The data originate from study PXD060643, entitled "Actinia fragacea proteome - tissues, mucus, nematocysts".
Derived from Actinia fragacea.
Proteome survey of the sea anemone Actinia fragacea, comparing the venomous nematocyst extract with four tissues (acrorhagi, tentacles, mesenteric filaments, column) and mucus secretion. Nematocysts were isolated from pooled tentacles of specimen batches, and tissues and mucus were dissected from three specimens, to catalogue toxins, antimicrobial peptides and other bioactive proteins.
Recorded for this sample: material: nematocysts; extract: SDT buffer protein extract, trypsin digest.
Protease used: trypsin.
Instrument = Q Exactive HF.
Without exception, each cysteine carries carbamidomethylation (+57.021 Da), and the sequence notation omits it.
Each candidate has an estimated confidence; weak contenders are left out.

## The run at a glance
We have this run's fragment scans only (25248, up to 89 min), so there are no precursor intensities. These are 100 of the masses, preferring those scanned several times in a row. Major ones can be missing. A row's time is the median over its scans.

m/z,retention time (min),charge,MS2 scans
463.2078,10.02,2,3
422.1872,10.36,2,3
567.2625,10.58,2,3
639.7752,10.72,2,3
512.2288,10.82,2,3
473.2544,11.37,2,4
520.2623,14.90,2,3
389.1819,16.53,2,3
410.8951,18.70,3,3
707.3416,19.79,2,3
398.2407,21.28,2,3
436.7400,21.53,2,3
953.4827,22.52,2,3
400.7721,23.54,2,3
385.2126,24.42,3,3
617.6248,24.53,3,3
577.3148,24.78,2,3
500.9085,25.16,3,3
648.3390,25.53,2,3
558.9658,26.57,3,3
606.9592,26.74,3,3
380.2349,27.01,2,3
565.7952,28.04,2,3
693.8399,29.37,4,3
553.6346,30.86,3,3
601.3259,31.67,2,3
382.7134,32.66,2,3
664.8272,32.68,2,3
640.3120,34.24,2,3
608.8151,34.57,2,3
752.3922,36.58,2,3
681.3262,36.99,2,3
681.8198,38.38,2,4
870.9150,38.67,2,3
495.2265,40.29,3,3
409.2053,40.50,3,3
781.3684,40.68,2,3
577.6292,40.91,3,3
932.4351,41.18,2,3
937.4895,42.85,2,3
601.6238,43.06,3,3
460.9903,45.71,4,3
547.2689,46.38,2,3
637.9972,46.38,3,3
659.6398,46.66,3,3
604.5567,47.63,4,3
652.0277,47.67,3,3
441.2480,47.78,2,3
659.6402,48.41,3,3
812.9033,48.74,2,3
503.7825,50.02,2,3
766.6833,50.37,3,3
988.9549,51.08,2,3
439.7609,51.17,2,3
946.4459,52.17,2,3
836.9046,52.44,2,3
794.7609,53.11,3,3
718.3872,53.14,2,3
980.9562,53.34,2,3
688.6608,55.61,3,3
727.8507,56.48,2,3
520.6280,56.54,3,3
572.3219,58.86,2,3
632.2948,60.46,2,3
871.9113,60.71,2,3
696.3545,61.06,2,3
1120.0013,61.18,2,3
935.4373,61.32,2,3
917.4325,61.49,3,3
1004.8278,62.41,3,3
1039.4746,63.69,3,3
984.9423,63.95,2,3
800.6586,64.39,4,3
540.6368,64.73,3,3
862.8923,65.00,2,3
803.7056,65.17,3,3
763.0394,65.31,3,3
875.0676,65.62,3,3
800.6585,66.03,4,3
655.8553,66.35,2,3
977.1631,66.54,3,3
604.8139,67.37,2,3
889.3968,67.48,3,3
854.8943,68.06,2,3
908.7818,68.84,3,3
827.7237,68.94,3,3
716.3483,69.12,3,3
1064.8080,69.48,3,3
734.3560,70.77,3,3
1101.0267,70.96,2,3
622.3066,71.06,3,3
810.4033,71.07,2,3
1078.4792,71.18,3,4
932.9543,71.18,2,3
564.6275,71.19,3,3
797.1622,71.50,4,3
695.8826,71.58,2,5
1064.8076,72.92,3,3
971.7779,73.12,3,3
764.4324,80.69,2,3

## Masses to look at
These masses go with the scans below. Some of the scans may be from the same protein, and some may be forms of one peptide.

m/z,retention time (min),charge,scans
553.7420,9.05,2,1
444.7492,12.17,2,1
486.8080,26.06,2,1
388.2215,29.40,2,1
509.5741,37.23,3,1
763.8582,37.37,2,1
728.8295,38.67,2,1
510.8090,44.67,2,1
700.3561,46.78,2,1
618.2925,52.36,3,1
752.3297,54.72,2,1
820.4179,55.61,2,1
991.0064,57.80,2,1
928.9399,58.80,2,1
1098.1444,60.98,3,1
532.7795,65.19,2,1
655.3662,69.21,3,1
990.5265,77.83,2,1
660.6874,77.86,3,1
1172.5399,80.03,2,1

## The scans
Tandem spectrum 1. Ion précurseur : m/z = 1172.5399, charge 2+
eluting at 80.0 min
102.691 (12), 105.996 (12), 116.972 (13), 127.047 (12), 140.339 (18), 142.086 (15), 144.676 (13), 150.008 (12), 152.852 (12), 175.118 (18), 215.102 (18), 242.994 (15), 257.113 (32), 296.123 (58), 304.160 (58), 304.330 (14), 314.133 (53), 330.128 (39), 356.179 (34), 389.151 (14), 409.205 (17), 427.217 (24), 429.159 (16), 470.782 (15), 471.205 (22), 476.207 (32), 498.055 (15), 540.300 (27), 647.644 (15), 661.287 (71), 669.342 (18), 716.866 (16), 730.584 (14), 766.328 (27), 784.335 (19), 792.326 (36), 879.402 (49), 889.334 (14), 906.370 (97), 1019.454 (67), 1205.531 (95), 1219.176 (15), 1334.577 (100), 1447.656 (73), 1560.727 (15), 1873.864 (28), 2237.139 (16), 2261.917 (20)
Ions assigned: 1334.577 y11, 906.370 y8, 1205.531 y10, 1447.656 y12, 661.287 y6, 1019.454 y9, 304.160 y2, 296.123 internal PDT-H2O, 314.133 internal PDT, 879.402 b8-H2O, 330.128 internal DVD, 792.326 y7, 356.179 b3, 476.207 y4, 257.113 b2, 1873.864 y16, 766.328 b7-H2O, 540.300 internal PDTLL, 427.217 internal PDTL, 471.205 b4, 784.335 b7, 669.342 internal PDTLLE, 215.102 internal DV, 175.118 y1, 429.159 internal DPDT, 142.086 b1, 1560.727 y13, 889.334 y8-NH3
Top hit: [+42.0106]-VDVDPDTLLEWLNMGQGDER
Reliability: 99%
Protein: E3 ubiquitin-protein ligase (LOC116300918, A0A6P8IGD9, Actinia tenebrosa)

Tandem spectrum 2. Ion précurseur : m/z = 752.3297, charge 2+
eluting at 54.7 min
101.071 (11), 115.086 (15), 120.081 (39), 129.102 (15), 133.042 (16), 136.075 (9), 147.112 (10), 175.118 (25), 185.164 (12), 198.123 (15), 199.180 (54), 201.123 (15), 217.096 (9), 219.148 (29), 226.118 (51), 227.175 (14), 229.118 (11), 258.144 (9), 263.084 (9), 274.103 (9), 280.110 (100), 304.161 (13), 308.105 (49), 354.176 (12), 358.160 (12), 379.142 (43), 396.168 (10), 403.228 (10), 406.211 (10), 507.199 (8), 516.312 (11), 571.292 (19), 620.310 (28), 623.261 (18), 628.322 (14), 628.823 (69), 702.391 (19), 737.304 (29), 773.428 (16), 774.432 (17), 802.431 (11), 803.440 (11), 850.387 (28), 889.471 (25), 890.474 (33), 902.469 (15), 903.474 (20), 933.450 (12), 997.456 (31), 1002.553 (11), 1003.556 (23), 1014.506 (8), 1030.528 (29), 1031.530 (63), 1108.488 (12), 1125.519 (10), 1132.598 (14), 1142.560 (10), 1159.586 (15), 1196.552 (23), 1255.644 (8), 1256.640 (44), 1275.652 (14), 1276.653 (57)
Ions assigned: 280.110 a2, 308.105 b2, 379.142 b3, 120.081 imm F, 997.456 y8, 737.304 y6, 850.387 y7, 1196.552 y10, 623.261 y5, 133.042 a1, 129.102 y1-H2O, 1108.488 y9-NH3, 101.071 imm Q, 1125.519 y9, 147.112 y1, 406.211 y3, 258.144 y2-NH3, 507.199 b4
Top hit: CFAQFLNGCMQK
Reliability: 99%
Protein: Uncharacterized protein LOC116287481 (LOC116287481, A0A6P8H335, Actinia tenebrosa)
Looks chimeric with: FVPQQEAWIVER, 2+, precursor 751.39. Ions: 175.118 y1, 304.161 y2, 403.228 y3, 516.312 y4, 702.391 y5, 773.428 y6, 902.469 y7, 1030.528 y8, 1255.644 y10

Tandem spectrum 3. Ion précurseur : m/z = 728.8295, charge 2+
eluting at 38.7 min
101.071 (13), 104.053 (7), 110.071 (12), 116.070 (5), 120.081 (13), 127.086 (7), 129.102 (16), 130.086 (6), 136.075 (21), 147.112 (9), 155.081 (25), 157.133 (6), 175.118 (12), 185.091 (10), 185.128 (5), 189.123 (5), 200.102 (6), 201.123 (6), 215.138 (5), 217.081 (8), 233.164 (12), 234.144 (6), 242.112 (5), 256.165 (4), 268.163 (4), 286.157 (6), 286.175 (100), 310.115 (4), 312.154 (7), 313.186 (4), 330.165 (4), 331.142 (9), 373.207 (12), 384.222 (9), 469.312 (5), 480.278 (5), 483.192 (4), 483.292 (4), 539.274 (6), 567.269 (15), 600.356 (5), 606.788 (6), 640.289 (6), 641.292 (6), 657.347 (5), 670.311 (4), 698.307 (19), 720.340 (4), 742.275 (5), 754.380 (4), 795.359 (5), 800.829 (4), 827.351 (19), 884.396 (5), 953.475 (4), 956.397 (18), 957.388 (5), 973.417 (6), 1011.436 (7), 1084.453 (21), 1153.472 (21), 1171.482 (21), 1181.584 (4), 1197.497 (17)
Ions assigned: 286.175 y3, 155.081 internal PG, 1084.453 b9, 1153.472 b10-H2O, 1171.482 b10, 698.307 b6, 827.351 b7, 956.397 b8, 567.269 b5, 101.071 imm Q, 110.071 imm H, 373.207 y4, 185.091 internal SP, 331.142 b3, 127.086 internal PG-CO, 104.053 imm M, 200.102 internal AQ, 539.274 a5, 242.112 internal SPG, 189.123 y2, 268.163 y3-H2O, 670.311 a6
Top hit: MAQVHMEEQSPGI
Reliability: 99%
Protein: Ubiquitin-like protein 4A (LOC116297779, A0A6P8HZY1, Actinia tenebrosa)

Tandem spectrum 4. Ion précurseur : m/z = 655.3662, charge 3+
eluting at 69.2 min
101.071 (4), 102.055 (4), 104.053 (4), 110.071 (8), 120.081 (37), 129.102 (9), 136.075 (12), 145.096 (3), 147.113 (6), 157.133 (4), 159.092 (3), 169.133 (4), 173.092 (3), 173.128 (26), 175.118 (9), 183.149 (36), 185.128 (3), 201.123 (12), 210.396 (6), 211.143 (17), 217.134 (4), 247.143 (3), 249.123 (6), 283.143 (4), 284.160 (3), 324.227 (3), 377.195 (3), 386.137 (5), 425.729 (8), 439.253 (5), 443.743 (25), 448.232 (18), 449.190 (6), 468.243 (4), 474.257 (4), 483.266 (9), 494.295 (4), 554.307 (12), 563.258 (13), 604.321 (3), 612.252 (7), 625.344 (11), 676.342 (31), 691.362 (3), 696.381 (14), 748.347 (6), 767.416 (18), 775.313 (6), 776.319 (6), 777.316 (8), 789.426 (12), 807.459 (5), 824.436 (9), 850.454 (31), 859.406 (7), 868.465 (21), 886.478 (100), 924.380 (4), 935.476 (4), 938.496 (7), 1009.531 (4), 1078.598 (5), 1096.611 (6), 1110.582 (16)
Ions assigned: 886.478 y8, 120.081 imm F, 183.149 internal PI-CO, 850.454 b9-H2O, 676.342 y6, 443.743 y8^2+, 868.465 b9, 448.232 y4, 767.416 b8, 211.143 internal PI, 696.381 b7, 563.258 y5, 789.426 y7, 554.307 b5, 625.344 b6, 175.118 y1, 483.266 b4, 110.071 imm H, 425.729 b9-H2O^2+, 1096.611 y10, 1078.598 b11, 439.253 internal PLLD, 104.053 imm M, 474.257 b10-H2O^2+, 247.143 b2, 173.092 internal AT, 145.096 internal AT-CO, 324.227 internal IPL, 377.195 y3
Top hit: VFVHAAAATPIPLLDAMAR
Reliability: 99%
Protein: Uncharacterized protein LOC116288363 (LOC116288363, A0A6P8H3P5, Actinia tenebrosa)

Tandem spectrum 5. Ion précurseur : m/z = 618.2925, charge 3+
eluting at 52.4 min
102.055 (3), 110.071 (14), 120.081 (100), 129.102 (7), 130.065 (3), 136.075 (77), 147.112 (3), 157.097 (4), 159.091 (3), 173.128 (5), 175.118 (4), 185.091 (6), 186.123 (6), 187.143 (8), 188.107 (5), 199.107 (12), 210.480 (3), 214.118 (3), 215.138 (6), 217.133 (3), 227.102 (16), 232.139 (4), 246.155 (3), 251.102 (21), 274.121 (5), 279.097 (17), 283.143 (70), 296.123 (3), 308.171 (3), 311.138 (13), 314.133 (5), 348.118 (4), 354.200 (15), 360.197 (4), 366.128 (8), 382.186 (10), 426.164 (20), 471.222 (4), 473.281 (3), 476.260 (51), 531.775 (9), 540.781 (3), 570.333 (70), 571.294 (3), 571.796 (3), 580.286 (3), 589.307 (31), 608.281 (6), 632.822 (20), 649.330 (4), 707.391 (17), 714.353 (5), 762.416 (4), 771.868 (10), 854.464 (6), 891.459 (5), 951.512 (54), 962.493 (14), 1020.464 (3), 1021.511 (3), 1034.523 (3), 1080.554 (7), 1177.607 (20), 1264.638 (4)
Ions assigned: 120.081 imm F, 136.075 imm Y, 283.143 a2, 570.333 y5, 951.512 y8, 476.260 y8^2+, 589.307 y10^2+, 251.102 internal YS, 426.164 b3, 632.822 y11^2+, 1177.607 y10, 279.097 internal YD, 707.391 y6, 227.102 internal PE, 354.200 y6^2+, 110.071 imm H, 311.138 b2, 199.107 internal PE-CO, 771.868 y13^2+, 382.186 internal PFH, 531.775 y9-H2O^2+, 366.128 internal DYS, 1080.554 y9, 854.464 y7, 608.281 internal PEPFH, 185.091 internal SP, 714.353 y12^2+, 314.133 internal SPE, 232.139 y2, 157.097 internal SP-CO, 175.118 y1, 360.197 y3, 1264.638 y11, 348.118 internal DYS-H2O, 471.222 internal PEPF, 473.281 y4, 296.123 internal SPE-H2O, 102.055 imm E, 540.781 y9^2+
Top hit: FYDYSPEPFHPLQGR
Reliability: 99%
Protein: Uncharacterized protein LOC116288363 (LOC116288363, A0A6P8H3P5, Actinia tenebrosa)

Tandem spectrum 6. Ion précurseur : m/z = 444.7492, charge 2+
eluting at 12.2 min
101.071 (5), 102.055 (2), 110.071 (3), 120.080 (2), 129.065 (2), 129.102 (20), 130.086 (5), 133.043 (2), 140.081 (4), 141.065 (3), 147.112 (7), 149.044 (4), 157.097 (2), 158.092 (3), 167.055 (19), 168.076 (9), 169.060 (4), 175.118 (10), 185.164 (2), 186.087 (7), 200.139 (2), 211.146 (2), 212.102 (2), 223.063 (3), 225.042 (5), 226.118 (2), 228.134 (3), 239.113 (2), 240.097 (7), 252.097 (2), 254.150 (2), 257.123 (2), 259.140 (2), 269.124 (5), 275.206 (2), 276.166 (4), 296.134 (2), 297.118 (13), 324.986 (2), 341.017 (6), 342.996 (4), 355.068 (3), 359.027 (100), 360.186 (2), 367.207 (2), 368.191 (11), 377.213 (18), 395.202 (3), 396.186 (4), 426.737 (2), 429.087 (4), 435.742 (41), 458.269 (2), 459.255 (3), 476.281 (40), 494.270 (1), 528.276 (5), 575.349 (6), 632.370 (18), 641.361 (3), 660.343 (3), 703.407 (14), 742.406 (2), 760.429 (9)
Ions assigned: 435.742 precursor-H2O^2+, 476.281 y4, 129.102 internal GV-CO, 632.370 y6, 377.213 y3, 703.407 y7, 297.118 b4-NH3, 175.118 y1, 760.429 y8, 168.076 b2-H2O, 186.087 b2, 240.097 b3-NH3, 575.349 y5, 101.071 a1, 169.060 b2-NH3, 396.186 b5-NH3, 276.166 y2, 459.255 y4-NH3, 158.092 a2, 228.134 internal AGV, 395.202 b5-H2O, 257.123 b3, 259.140 y2-NH3, 239.113 b3-H2O, 360.186 y3-NH3, 129.065 internal GA, 157.097 internal GV, 296.134 b4-H2O, 458.269 y4-H2O, 494.270 b6-H2O
Top hit: QGAGVVTTR
Reliability: 99%
Protein: Uncharacterized protein LOC116288363 (LOC116288363, A0A6P8H3P5, Actinia tenebrosa)

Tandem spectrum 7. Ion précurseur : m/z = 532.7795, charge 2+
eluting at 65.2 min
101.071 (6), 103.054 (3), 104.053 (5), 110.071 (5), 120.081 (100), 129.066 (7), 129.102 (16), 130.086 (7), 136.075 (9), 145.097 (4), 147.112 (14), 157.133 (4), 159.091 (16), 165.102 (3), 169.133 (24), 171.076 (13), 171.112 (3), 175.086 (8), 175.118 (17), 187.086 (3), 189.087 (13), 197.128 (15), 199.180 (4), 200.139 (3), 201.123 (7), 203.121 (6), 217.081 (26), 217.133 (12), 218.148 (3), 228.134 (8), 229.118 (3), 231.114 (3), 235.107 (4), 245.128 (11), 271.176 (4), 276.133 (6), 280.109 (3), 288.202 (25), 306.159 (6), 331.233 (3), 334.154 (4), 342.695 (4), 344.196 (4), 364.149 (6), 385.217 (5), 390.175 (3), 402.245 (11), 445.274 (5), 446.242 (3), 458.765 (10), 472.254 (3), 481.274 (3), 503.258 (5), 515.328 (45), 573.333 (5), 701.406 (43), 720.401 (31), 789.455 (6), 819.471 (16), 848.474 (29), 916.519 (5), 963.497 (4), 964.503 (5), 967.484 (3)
Ions assigned: 120.081 imm F, 515.328 y4, 701.406 y5, 848.474 y6, 217.081 b2, 288.202 y2, 175.118 y1, 159.091 imm W, 189.087 a2, 402.245 y3, 228.134 internal LN, 364.149 b3, 306.159 internal FW-CO, 385.217 y3-NH3, 964.503 y7 M+1, 334.154 internal FW, 342.695 y5-NH3^2+, 271.176 y2-NH3, 963.497 y7, 200.139 internal LN-CO
Top hit: TDFWLNLR
Reliability: 99%
Protein: Ubiquitin-like protein 4A (LOC116297779, A0A6P8HZY1, Actinia tenebrosa)

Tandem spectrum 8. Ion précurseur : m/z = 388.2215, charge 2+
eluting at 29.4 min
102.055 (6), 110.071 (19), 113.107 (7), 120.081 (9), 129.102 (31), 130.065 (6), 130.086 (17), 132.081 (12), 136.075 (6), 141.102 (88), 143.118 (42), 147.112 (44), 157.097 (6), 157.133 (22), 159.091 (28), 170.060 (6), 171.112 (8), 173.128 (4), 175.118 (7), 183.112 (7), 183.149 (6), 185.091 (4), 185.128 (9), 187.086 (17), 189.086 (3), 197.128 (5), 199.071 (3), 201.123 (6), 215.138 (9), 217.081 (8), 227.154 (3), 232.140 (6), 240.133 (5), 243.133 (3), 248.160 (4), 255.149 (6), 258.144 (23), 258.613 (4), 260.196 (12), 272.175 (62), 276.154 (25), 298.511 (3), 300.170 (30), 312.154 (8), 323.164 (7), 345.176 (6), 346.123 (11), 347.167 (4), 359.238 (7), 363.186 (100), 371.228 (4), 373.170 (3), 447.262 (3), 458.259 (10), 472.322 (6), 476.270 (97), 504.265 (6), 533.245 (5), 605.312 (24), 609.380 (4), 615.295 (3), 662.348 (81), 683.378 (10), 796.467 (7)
Ions assigned: 147.112 y1, 129.102 y1-H2O, 130.086 y1-NH3, 260.196 y2, 183.112 b2-H2O, 201.123 b2, 371.228 y3-NH3, 173.128 a2
Top hit: TVADQLK as its M+1 isotope
Reliability: 25%

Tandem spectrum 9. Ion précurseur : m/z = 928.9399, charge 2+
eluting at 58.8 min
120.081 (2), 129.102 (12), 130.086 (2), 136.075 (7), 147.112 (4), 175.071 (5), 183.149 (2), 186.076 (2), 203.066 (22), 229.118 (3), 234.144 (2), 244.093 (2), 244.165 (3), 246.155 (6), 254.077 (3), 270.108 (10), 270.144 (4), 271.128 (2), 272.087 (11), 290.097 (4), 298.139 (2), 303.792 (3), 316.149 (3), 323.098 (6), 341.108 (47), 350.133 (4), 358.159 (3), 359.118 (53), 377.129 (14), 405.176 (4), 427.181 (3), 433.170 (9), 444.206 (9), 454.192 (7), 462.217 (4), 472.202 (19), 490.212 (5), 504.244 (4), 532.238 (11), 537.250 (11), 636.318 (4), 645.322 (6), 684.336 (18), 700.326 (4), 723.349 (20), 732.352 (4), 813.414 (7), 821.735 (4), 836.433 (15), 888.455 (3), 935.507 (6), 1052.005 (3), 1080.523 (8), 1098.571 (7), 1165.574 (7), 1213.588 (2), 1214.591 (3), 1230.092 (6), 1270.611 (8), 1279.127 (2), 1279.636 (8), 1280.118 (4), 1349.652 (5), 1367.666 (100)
Ions assigned: 1367.666 y13, 359.118 b4-H2O, 203.066 b2, 723.349 y7, 472.202 b5-H2O, 684.336 y13^2+, 836.433 y8, 377.129 b4, 129.102 y1-H2O, 272.087 b3-H2O, 537.250 y5, 532.238 internal PGDYV, 270.108 internal PGD, 433.170 internal PGDY, 1270.611 y12, 1098.571 y10, 136.075 imm Y, 935.507 y9, 645.322 internal PGDYVL, 1349.652 y13-H2O, 175.071 a2, 490.212 b5, 462.217 a5, 147.112 y1, 290.097 b3, 636.318 y6, 316.149 internal VSE, 1214.591 y11 M+1, 130.086 y1-NH3, 298.139 internal VSE-H2O, 1213.588 y11, 234.144 y2
Top hit: DSSSIPGDYVLSVSESSK
Reliability: 99%
Protein: Adapter molecule crk-like (LOC116308625, A0A6P8J5I7, Actinia tenebrosa)

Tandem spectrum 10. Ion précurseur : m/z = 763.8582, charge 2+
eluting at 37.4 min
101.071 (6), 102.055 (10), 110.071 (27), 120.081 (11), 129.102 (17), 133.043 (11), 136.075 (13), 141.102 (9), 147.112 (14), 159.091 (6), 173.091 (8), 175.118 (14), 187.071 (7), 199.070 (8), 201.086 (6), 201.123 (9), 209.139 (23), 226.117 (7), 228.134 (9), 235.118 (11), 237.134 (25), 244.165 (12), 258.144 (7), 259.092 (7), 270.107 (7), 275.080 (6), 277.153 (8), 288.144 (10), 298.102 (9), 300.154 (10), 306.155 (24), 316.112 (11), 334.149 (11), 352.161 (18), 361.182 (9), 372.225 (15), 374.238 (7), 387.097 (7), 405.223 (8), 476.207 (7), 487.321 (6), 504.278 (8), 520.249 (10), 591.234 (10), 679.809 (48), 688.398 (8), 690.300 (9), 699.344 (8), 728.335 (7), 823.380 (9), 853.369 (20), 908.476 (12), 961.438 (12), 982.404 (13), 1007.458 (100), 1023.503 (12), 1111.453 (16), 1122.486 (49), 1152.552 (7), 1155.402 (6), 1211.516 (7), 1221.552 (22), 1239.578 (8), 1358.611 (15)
Ions assigned: 1007.458 y8, 1122.486 y9, 679.809 y11^2+, 110.071 imm H, 237.134 internal HV, 306.155 b3, 209.139 internal HV-CO, 1221.552 y10, 352.161 internal HVD, 1358.611 y11, 175.118 y1, 120.081 imm F, 133.043 imm C(cam), 235.118 internal PH, 288.144 b3-H2O, 102.055 imm E, 300.154 internal EGI, 520.249 b5, 141.102 a2, 405.223 b4, 728.335 y12^2+, 187.071 internal EG
Top hit: APHVDPECEGIFR
Reliability: 99%
Protein: Uncharacterized protein LOC116288363 (LOC116288363, A0A6P8H3P5, Actinia tenebrosa)

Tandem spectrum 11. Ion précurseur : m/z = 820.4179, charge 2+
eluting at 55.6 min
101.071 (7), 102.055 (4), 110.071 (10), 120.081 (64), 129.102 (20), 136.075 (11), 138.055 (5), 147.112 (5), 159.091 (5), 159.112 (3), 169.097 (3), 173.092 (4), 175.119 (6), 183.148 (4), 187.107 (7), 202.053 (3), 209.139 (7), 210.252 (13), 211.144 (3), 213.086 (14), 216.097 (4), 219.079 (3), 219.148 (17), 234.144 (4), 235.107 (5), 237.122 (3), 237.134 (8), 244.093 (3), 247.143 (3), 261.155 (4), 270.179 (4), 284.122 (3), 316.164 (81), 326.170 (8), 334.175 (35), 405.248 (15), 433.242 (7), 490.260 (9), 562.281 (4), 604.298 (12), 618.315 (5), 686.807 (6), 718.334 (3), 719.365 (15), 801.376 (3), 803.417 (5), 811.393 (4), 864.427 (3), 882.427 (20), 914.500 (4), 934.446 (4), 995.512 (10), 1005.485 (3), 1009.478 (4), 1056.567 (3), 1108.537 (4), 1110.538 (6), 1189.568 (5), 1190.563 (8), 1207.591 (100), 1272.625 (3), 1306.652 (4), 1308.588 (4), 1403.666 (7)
Ions assigned: 1207.591 y10, 316.164 b3-H2O, 120.081 imm F, 334.175 b3, 882.427 y7, 129.102 y1-H2O, 219.148 internal FV-CO, 719.365 y6, 405.248 a4, 213.086 internal PD, 604.298 y10^2+, 136.075 imm Y, 995.512 y8, 490.260 y4, 326.170 internal PDI, 1190.563 y10-NH3, 433.242 b4, 187.107 b2, 101.071 imm Q, 1110.538 y9, 147.112 y1, 235.107 internal SF, 618.315 y5, 1306.652 y11, 261.155 y2, 169.097 b2-H2O, 247.143 internal FV, 159.112 a2, 718.334 internal PDIYTQ
Top hit: VSFVPDIYTQTQNK
Reliability: 99%
Protein: E3 UFM1-protein ligase 1 homolog (LOC116308395, A0A6P8J4U1, Actinia tenebrosa)

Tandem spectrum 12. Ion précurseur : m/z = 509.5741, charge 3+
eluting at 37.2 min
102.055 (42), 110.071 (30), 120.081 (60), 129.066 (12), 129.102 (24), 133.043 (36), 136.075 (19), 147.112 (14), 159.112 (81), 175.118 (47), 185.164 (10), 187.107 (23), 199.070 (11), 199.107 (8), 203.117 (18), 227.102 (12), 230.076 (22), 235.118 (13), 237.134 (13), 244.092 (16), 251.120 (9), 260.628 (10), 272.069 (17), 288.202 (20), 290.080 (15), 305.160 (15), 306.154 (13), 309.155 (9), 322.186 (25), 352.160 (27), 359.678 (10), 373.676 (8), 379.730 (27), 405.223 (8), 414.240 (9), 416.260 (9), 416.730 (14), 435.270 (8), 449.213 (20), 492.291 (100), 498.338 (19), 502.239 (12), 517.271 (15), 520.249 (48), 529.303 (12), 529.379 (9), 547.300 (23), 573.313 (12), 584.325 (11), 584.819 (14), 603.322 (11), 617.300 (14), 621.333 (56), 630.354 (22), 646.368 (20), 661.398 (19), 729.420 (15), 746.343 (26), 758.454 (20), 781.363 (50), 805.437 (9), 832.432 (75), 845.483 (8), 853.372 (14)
Same neutral mass as scan 10, at another charge and at about the same time. The peaks in common include scan 10's b3, b4, b5 and y1.
Ions assigned: 492.291 y4, 120.081 imm F, 621.333 y5, 781.363 y6, 520.249 b5, 175.118 y1, 102.055 imm E, 133.043 imm C(cam), 110.071 imm H, 352.160 internal HVD, 746.343 b7, 322.186 y2, 449.213 internal PHVD, 203.117 b4^2+, 305.160 y2-NH3, 617.300 b6, 306.154 b3, 502.239 b5-H2O, 603.322 y5-H2O, 260.628 b5^2+, 309.155 b6^2+, 373.676 b7^2+, 405.223 b4, 435.270 y3
Top hit: APHVDPECEGIFR
Reliability: 99%
Protein: Uncharacterized protein LOC116288363 (LOC116288363, A0A6P8H3P5, Actinia tenebrosa)

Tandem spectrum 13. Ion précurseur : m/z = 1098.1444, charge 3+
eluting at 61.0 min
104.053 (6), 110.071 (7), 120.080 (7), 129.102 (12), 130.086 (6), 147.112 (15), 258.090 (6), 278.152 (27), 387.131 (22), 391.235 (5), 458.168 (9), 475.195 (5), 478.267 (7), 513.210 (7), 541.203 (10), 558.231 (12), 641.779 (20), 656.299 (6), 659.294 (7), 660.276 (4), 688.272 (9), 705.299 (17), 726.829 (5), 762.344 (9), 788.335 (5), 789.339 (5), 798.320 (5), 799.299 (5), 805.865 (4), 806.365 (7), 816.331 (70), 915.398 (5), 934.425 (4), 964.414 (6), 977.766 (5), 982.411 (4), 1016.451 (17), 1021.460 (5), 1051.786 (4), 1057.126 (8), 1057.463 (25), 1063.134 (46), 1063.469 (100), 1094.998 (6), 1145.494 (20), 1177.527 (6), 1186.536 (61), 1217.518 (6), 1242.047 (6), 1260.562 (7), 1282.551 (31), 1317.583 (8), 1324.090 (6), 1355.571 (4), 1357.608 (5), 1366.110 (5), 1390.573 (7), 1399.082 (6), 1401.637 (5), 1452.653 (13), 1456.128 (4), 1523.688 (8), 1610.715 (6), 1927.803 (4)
Ions assigned: none
Top hit: none found

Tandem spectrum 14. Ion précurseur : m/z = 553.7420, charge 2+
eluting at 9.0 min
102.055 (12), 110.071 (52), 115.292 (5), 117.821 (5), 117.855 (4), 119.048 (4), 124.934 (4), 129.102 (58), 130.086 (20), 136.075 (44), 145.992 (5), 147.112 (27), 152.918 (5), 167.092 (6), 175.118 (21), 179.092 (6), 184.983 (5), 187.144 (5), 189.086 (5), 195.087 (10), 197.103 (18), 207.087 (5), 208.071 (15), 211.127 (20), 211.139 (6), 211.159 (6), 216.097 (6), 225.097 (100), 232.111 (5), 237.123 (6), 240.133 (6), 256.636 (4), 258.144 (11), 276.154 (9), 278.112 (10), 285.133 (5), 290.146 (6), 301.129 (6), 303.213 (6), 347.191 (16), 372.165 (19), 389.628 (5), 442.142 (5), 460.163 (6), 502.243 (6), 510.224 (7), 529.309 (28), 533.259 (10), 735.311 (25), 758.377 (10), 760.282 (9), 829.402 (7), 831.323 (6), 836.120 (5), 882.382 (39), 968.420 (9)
Ions assigned: 225.097 b2, 129.102 y1-H2O, 110.071 imm H, 882.382 y8, 147.112 y1, 735.311 y7, 130.086 y1-NH3, 372.165 b3, 197.103 a2, 347.191 y3, 102.055 imm E, 258.144 y2-H2O, 533.259 y5, 276.154 y2, 760.282 b7, 510.224 y9^2+, 831.323 b8, 207.087 b2-H2O, 285.133 internal HF
Top hit: SHFSDADAEK
Reliability: 99%
Protein: Ubiquitin-like protein 4A (LOC116297779, A0A6P8HZY1, Actinia tenebrosa)

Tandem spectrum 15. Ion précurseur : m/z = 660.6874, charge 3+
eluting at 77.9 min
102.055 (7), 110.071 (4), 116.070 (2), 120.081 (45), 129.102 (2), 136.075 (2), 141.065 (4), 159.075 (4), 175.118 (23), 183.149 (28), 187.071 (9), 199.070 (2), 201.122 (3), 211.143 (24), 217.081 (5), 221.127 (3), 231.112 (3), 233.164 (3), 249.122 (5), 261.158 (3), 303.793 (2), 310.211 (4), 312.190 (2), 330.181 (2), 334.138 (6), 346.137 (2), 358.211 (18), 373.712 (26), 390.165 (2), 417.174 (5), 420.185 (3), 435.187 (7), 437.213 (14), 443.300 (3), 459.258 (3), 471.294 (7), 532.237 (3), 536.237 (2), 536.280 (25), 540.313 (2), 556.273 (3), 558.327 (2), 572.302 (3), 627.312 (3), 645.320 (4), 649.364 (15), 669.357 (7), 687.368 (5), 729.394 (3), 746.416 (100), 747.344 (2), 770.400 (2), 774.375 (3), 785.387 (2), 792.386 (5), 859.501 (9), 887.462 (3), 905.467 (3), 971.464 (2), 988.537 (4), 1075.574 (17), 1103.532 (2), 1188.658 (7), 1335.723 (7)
Ions assigned: 746.416 y6, 120.081 imm F, 183.149 internal PI-CO, 373.712 y6^2+, 536.280 y4, 211.143 internal PI, 175.118 y1, 358.211 internal PIF, 1075.574 y9, 649.364 y5, 437.213 y3, 187.071 b2, 859.501 y7, 471.294 internal PIFL, 102.055 imm E, 435.187 b4, 1335.723 y11, 1188.658 y10, 334.138 b3, 417.174 b4-H2O, 217.081 internal SE, 249.122 internal FT, 687.368 internal PIFLSE, 792.386 b7, 988.537 y8, 310.211 internal PLV, 645.320 b6, 159.075 a2, 233.164 internal IF-CO, 887.462 b8-H2O, 261.158 internal IF, 420.185 y3-NH3, 221.127 internal FT-CO, 572.302 internal PLVFD, 774.375 b7-H2O, 459.258 internal FTPI, 201.122 internal LS, 231.112 internal FT-H2O, 905.467 b8, 532.237 b5, 729.394 y6-NH3, 627.312 b6-H2O, 312.190 internal TPI, 199.070 internal SE-H2O, 1103.532 b10-H2O, 558.327 internal PIFLS
Top hit: ADFTPIFLSEIPLVFDR
Reliability: 99%
Protein: Uncharacterized protein LOC116288363 (LOC116288363, A0A6P8H3P5, Actinia tenebrosa)

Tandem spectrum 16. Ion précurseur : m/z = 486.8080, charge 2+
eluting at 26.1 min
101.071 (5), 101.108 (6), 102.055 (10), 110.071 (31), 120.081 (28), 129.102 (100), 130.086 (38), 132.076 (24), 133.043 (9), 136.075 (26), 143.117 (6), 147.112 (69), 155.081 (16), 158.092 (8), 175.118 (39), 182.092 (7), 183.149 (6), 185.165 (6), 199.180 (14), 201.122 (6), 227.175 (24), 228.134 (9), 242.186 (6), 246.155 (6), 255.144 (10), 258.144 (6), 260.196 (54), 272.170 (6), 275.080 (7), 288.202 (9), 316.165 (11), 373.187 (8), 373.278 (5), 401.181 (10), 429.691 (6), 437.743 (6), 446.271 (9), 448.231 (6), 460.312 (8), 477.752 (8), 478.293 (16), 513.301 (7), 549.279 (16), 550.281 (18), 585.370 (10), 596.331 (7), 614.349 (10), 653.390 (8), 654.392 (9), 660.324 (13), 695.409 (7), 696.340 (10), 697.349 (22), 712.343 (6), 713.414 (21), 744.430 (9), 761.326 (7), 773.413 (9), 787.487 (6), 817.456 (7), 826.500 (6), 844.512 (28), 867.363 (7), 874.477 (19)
Ions assigned: 129.102 y1-H2O, 147.112 y1, 260.196 y2, 130.086 y1-NH3, 844.512 y8, 713.414 b7, 478.293 precursor-NH3^2+, 614.349 b6, 460.312 y4, 513.301 b5, 695.409 b7-H2O, 826.500 b8, 242.186 y2-H2O, 101.108 a1, 787.487 y7
Top hit: KGDVLTVIK
Reliability: 99%
Protein: Adapter molecule crk-like (LOC116308625, A0A6P8J5I7, Actinia tenebrosa)

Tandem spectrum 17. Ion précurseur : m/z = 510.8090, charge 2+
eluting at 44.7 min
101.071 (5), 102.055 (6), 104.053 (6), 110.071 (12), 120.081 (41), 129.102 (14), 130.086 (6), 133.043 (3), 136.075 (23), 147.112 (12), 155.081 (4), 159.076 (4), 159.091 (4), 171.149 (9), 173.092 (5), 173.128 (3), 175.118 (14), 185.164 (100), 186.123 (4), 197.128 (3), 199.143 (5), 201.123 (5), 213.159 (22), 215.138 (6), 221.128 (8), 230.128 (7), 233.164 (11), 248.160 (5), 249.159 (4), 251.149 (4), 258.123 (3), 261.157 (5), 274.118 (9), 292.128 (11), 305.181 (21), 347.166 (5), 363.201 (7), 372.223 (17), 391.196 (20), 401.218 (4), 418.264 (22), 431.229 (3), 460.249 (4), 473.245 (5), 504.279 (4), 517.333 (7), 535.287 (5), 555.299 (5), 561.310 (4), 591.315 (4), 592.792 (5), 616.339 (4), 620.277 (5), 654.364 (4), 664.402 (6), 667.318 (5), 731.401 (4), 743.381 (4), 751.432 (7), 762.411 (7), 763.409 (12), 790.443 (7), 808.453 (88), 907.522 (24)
Ions assigned: 185.164 a2, 808.453 y8, 120.081 imm F, 907.522 y9, 418.264 y4, 213.159 b2, 305.181 y3, 391.196 internal VGSF, 129.102 y1-H2O, 147.112 y1, 292.128 internal GSF, 274.118 internal GSF-H2O, 790.443 y8-H2O, 517.333 y5, 751.432 y7, 664.402 y6, 130.086 y1-NH3, 248.160 y2, 504.279 b5, 159.076 internal GT
Top hit: IVGSFVIGTK
Reliability: 99%
Protein: Uncharacterized protein LOC116288363 (LOC116288363, A0A6P8H3P5, Actinia tenebrosa)

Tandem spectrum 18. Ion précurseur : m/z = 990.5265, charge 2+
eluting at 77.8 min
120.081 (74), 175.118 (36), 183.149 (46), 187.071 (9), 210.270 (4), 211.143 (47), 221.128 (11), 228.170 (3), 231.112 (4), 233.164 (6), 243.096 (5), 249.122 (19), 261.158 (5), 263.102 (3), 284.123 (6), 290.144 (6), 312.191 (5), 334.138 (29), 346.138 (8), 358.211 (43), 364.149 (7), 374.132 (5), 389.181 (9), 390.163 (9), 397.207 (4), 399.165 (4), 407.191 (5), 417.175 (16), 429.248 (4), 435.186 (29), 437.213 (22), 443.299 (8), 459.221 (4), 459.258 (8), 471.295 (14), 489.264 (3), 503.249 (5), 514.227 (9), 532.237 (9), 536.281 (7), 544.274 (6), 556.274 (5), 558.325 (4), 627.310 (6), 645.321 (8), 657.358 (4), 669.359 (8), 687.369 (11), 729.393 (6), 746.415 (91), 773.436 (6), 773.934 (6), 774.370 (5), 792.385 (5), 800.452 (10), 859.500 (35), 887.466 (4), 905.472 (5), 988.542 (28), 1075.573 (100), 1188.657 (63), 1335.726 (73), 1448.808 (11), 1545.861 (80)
Same neutral mass as scan 15, in a different charge state and at about the same time. The peaks in common include that scan's y3, y4, y6, y7, y8, y9, y10 and y11.
Ions assigned: 1075.573 y9, 746.415 y6, 1545.861 y13, 120.081 imm F, 1335.726 y11, 1188.657 y10, 211.143 internal PI, 183.149 internal PI-CO, 358.211 internal PIF, 175.118 y1, 859.500 y7, 435.186 b4, 334.138 b3, 988.542 y8, 437.213 y3, 249.122 internal FT, 417.175 b4-H2O, 471.295 internal PIFL, 1448.808 y12, 221.128 internal FT-CO, 687.369 internal PIFLSE, 532.237 b5, 187.071 b2, 514.227 b5-H2O, 645.321 b6, 459.258 internal FTPI, 346.138 internal DFT-H2O, 364.149 internal DFT, 536.281 y4, 290.144 y2, 627.310 b6-H2O, 773.934 y13^2+ M+1, 233.164 internal IF-CO, 773.436 y13^2+, 729.393 y6-NH3, 261.158 internal IF, 905.472 b8, 792.385 b7, 407.191 a4, 312.191 internal TPI, 231.112 internal FT-H2O, 887.466 b8-H2O, 558.325 internal PIFLS, 263.102 internal DF
Top hit: ADFTPIFLSEIPLVFDR
Reliability: 99%
Protein: Uncharacterized protein LOC116288363 (LOC116288363, A0A6P8H3P5, Actinia tenebrosa)

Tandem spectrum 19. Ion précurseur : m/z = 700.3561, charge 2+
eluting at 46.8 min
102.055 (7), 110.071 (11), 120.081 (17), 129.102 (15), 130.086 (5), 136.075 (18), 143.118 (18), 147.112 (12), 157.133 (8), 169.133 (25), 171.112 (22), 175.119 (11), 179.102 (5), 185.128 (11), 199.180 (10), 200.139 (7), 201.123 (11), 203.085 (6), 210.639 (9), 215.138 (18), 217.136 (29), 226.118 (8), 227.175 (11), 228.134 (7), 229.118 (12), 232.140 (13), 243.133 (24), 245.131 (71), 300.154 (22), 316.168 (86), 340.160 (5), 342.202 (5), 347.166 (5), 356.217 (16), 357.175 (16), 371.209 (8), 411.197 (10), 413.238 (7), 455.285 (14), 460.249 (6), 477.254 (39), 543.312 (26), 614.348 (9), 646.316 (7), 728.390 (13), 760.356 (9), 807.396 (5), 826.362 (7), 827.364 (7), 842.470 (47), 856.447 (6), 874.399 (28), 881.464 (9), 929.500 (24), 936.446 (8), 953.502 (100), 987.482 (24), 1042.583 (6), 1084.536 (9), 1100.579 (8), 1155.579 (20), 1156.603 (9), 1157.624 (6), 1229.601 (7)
Ions assigned: 953.502 y9, 316.168 b3, 245.131 b2, 477.254 y9^2+, 217.136 a2, 543.312 y5, 300.154 internal DAL, 1155.579 y11, 129.102 y1-H2O, 728.390 y7, 147.112 y1, 185.128 internal AL, 411.197 internal PQNA, 614.348 y6, 1084.536 y10, 226.118 internal PQ, 157.133 internal AL-CO, 936.446 b9-H2O, 203.085 internal MA, 856.447 y8, 340.160 internal PQN, 130.086 y1-NH3
Top hit: LMAMPQNAPDALK
Reliability: 99%
Protein: Ubiquinone biosynthesis protein (LOC116289855, A0A6P8HIZ5, Actinia tenebrosa)

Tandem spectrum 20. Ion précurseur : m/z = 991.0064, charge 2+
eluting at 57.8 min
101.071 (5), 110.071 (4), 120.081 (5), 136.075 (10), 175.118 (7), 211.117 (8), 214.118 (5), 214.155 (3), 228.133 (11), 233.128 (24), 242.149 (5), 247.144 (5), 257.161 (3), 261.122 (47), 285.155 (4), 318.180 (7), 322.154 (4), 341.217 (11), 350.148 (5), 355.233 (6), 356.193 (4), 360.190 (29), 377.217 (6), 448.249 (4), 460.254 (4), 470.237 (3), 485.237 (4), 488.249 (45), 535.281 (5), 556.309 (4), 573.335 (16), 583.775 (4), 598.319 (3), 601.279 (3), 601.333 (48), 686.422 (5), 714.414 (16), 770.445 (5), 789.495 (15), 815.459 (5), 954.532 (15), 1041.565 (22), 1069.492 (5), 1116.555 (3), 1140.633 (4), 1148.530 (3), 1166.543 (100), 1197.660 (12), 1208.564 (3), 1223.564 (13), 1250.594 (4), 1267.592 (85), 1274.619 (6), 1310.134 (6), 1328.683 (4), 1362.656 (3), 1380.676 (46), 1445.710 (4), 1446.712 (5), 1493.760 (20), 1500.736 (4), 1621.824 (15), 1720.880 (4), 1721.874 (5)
Ions assigned: 1166.543 y11, 1267.592 y12, 601.333 b5, 261.122 b2, 1380.676 y13, 488.249 b4, 360.190 b3, 233.128 a2, 1493.760 y14, 714.414 b6, 573.335 a5, 1621.824 y15, 341.217 internal VQL, 228.133 internal VQ, 136.075 imm Y, 175.118 y1, 355.233 internal QLI, 815.459 b7, 1446.712 b13, 242.149 internal QL, 1069.492 y10, 1721.874 y16 M+1, 686.422 a6, 535.281 y5, 101.071 imm Q, 1720.880 y16, 460.254 a4, 448.249 y4, 583.775 y11^2+, 470.237 b4-H2O, 214.155 internal QL-CO, 1362.656 y13-H2O, 1148.530 y11-H2O
Top hit: PYVQLITPSCSSISSVSR
Reliability: 99%
Protein: Adapter molecule crk-like (LOC116308625, A0A6P8J5I7, Actinia tenebrosa)

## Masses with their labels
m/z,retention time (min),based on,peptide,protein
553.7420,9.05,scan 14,SHFSDADAEK,Ubiquitin-like protein 4A (A0A6P8HZY1)
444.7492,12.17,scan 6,QGAGVVTTR,Uncharacterized protein LOC116288363 (A0A6P8H3P5)
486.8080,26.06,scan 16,KGDVLTVIK,Adapter molecule crk-like (A0A6P8J5I7)
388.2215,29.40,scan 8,TVADQLK as its M+1 isotope (only a guess),-
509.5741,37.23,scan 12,APHVDPECEGIFR,Uncharacterized protein LOC116288363 (A0A6P8H3P5)
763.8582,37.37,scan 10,APHVDPECEGIFR,Uncharacterized protein LOC116288363 (A0A6P8H3P5)
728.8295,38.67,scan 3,MAQVHMEEQSPGI,Ubiquitin-like protein 4A (A0A6P8HZY1)
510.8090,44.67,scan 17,IVGSFVIGTK,Uncharacterized protein LOC116288363 (A0A6P8H3P5)
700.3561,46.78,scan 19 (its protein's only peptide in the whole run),LMAMPQNAPDALK,Ubiquinone biosynthesis protein (A0A6P8HIZ5) (rests on one peptide)
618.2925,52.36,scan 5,FYDYSPEPFHPLQGR,Uncharacterized protein LOC116288363 (A0A6P8H3P5)
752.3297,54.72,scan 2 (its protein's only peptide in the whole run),CFAQFLNGCMQK,Uncharacterized protein LOC116287481 (A0A6P8H335) (rests on one peptide)
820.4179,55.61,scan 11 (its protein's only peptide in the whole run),VSFVPDIYTQTQNK,E3 UFM1-protein ligase 1 homolog (A0A6P8J4U1) (rests on one peptide)
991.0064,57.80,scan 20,PYVQLITPSCSSISSVSR,Adapter molecule crk-like (A0A6P8J5I7)
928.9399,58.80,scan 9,DSSSIPGDYVLSVSESSK,Adapter molecule crk-like (A0A6P8J5I7)
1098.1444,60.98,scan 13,unknown,-
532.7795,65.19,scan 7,TDFWLNLR,Ubiquitin-like protein 4A (A0A6P8HZY1)
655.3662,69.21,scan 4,VFVHAAAATPIPLLDAMAR,Uncharacterized protein LOC116288363 (A0A6P8H3P5)
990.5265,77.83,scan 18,ADFTPIFLSEIPLVFDR,Uncharacterized protein LOC116288363 (A0A6P8H3P5)
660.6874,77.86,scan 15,ADFTPIFLSEIPLVFDR,Uncharacterized protein LOC116288363 (A0A6P8H3P5)
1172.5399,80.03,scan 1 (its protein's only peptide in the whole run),[+42.0106]-VDVDPDTLLEWLNMGQGDER,E3 ubiquitin-protein ligase (A0A6P8IGD9) (rests on one peptide)

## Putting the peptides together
- Scans 3, 7 and 14: 3 peptides of Ubiquitin-like protein 4A (LOC116297779, A0A6P8HZY1, Actinia tenebrosa). These scans cover residues 87-94, 99-108 and 132-144 of its 144 residues.
- Scans 4, 5, 6, 10, 12, 15, 17 and 18: 6 peptides of Uncharacterized protein LOC116288363 (LOC116288363, A0A6P8H3P5, Actinia tenebrosa). These scans cover residues 40-54, 74-92, 113-125, 144-160, 315-324 and 425-433 of its 487 residues.
- Scans 9, 16 and 20: 3 peptides of Adapter molecule crk-like (LOC116308625, A0A6P8J5I7, Actinia tenebrosa). These scans cover residues 35-52, 124-132 and 154-171 of its 260 residues.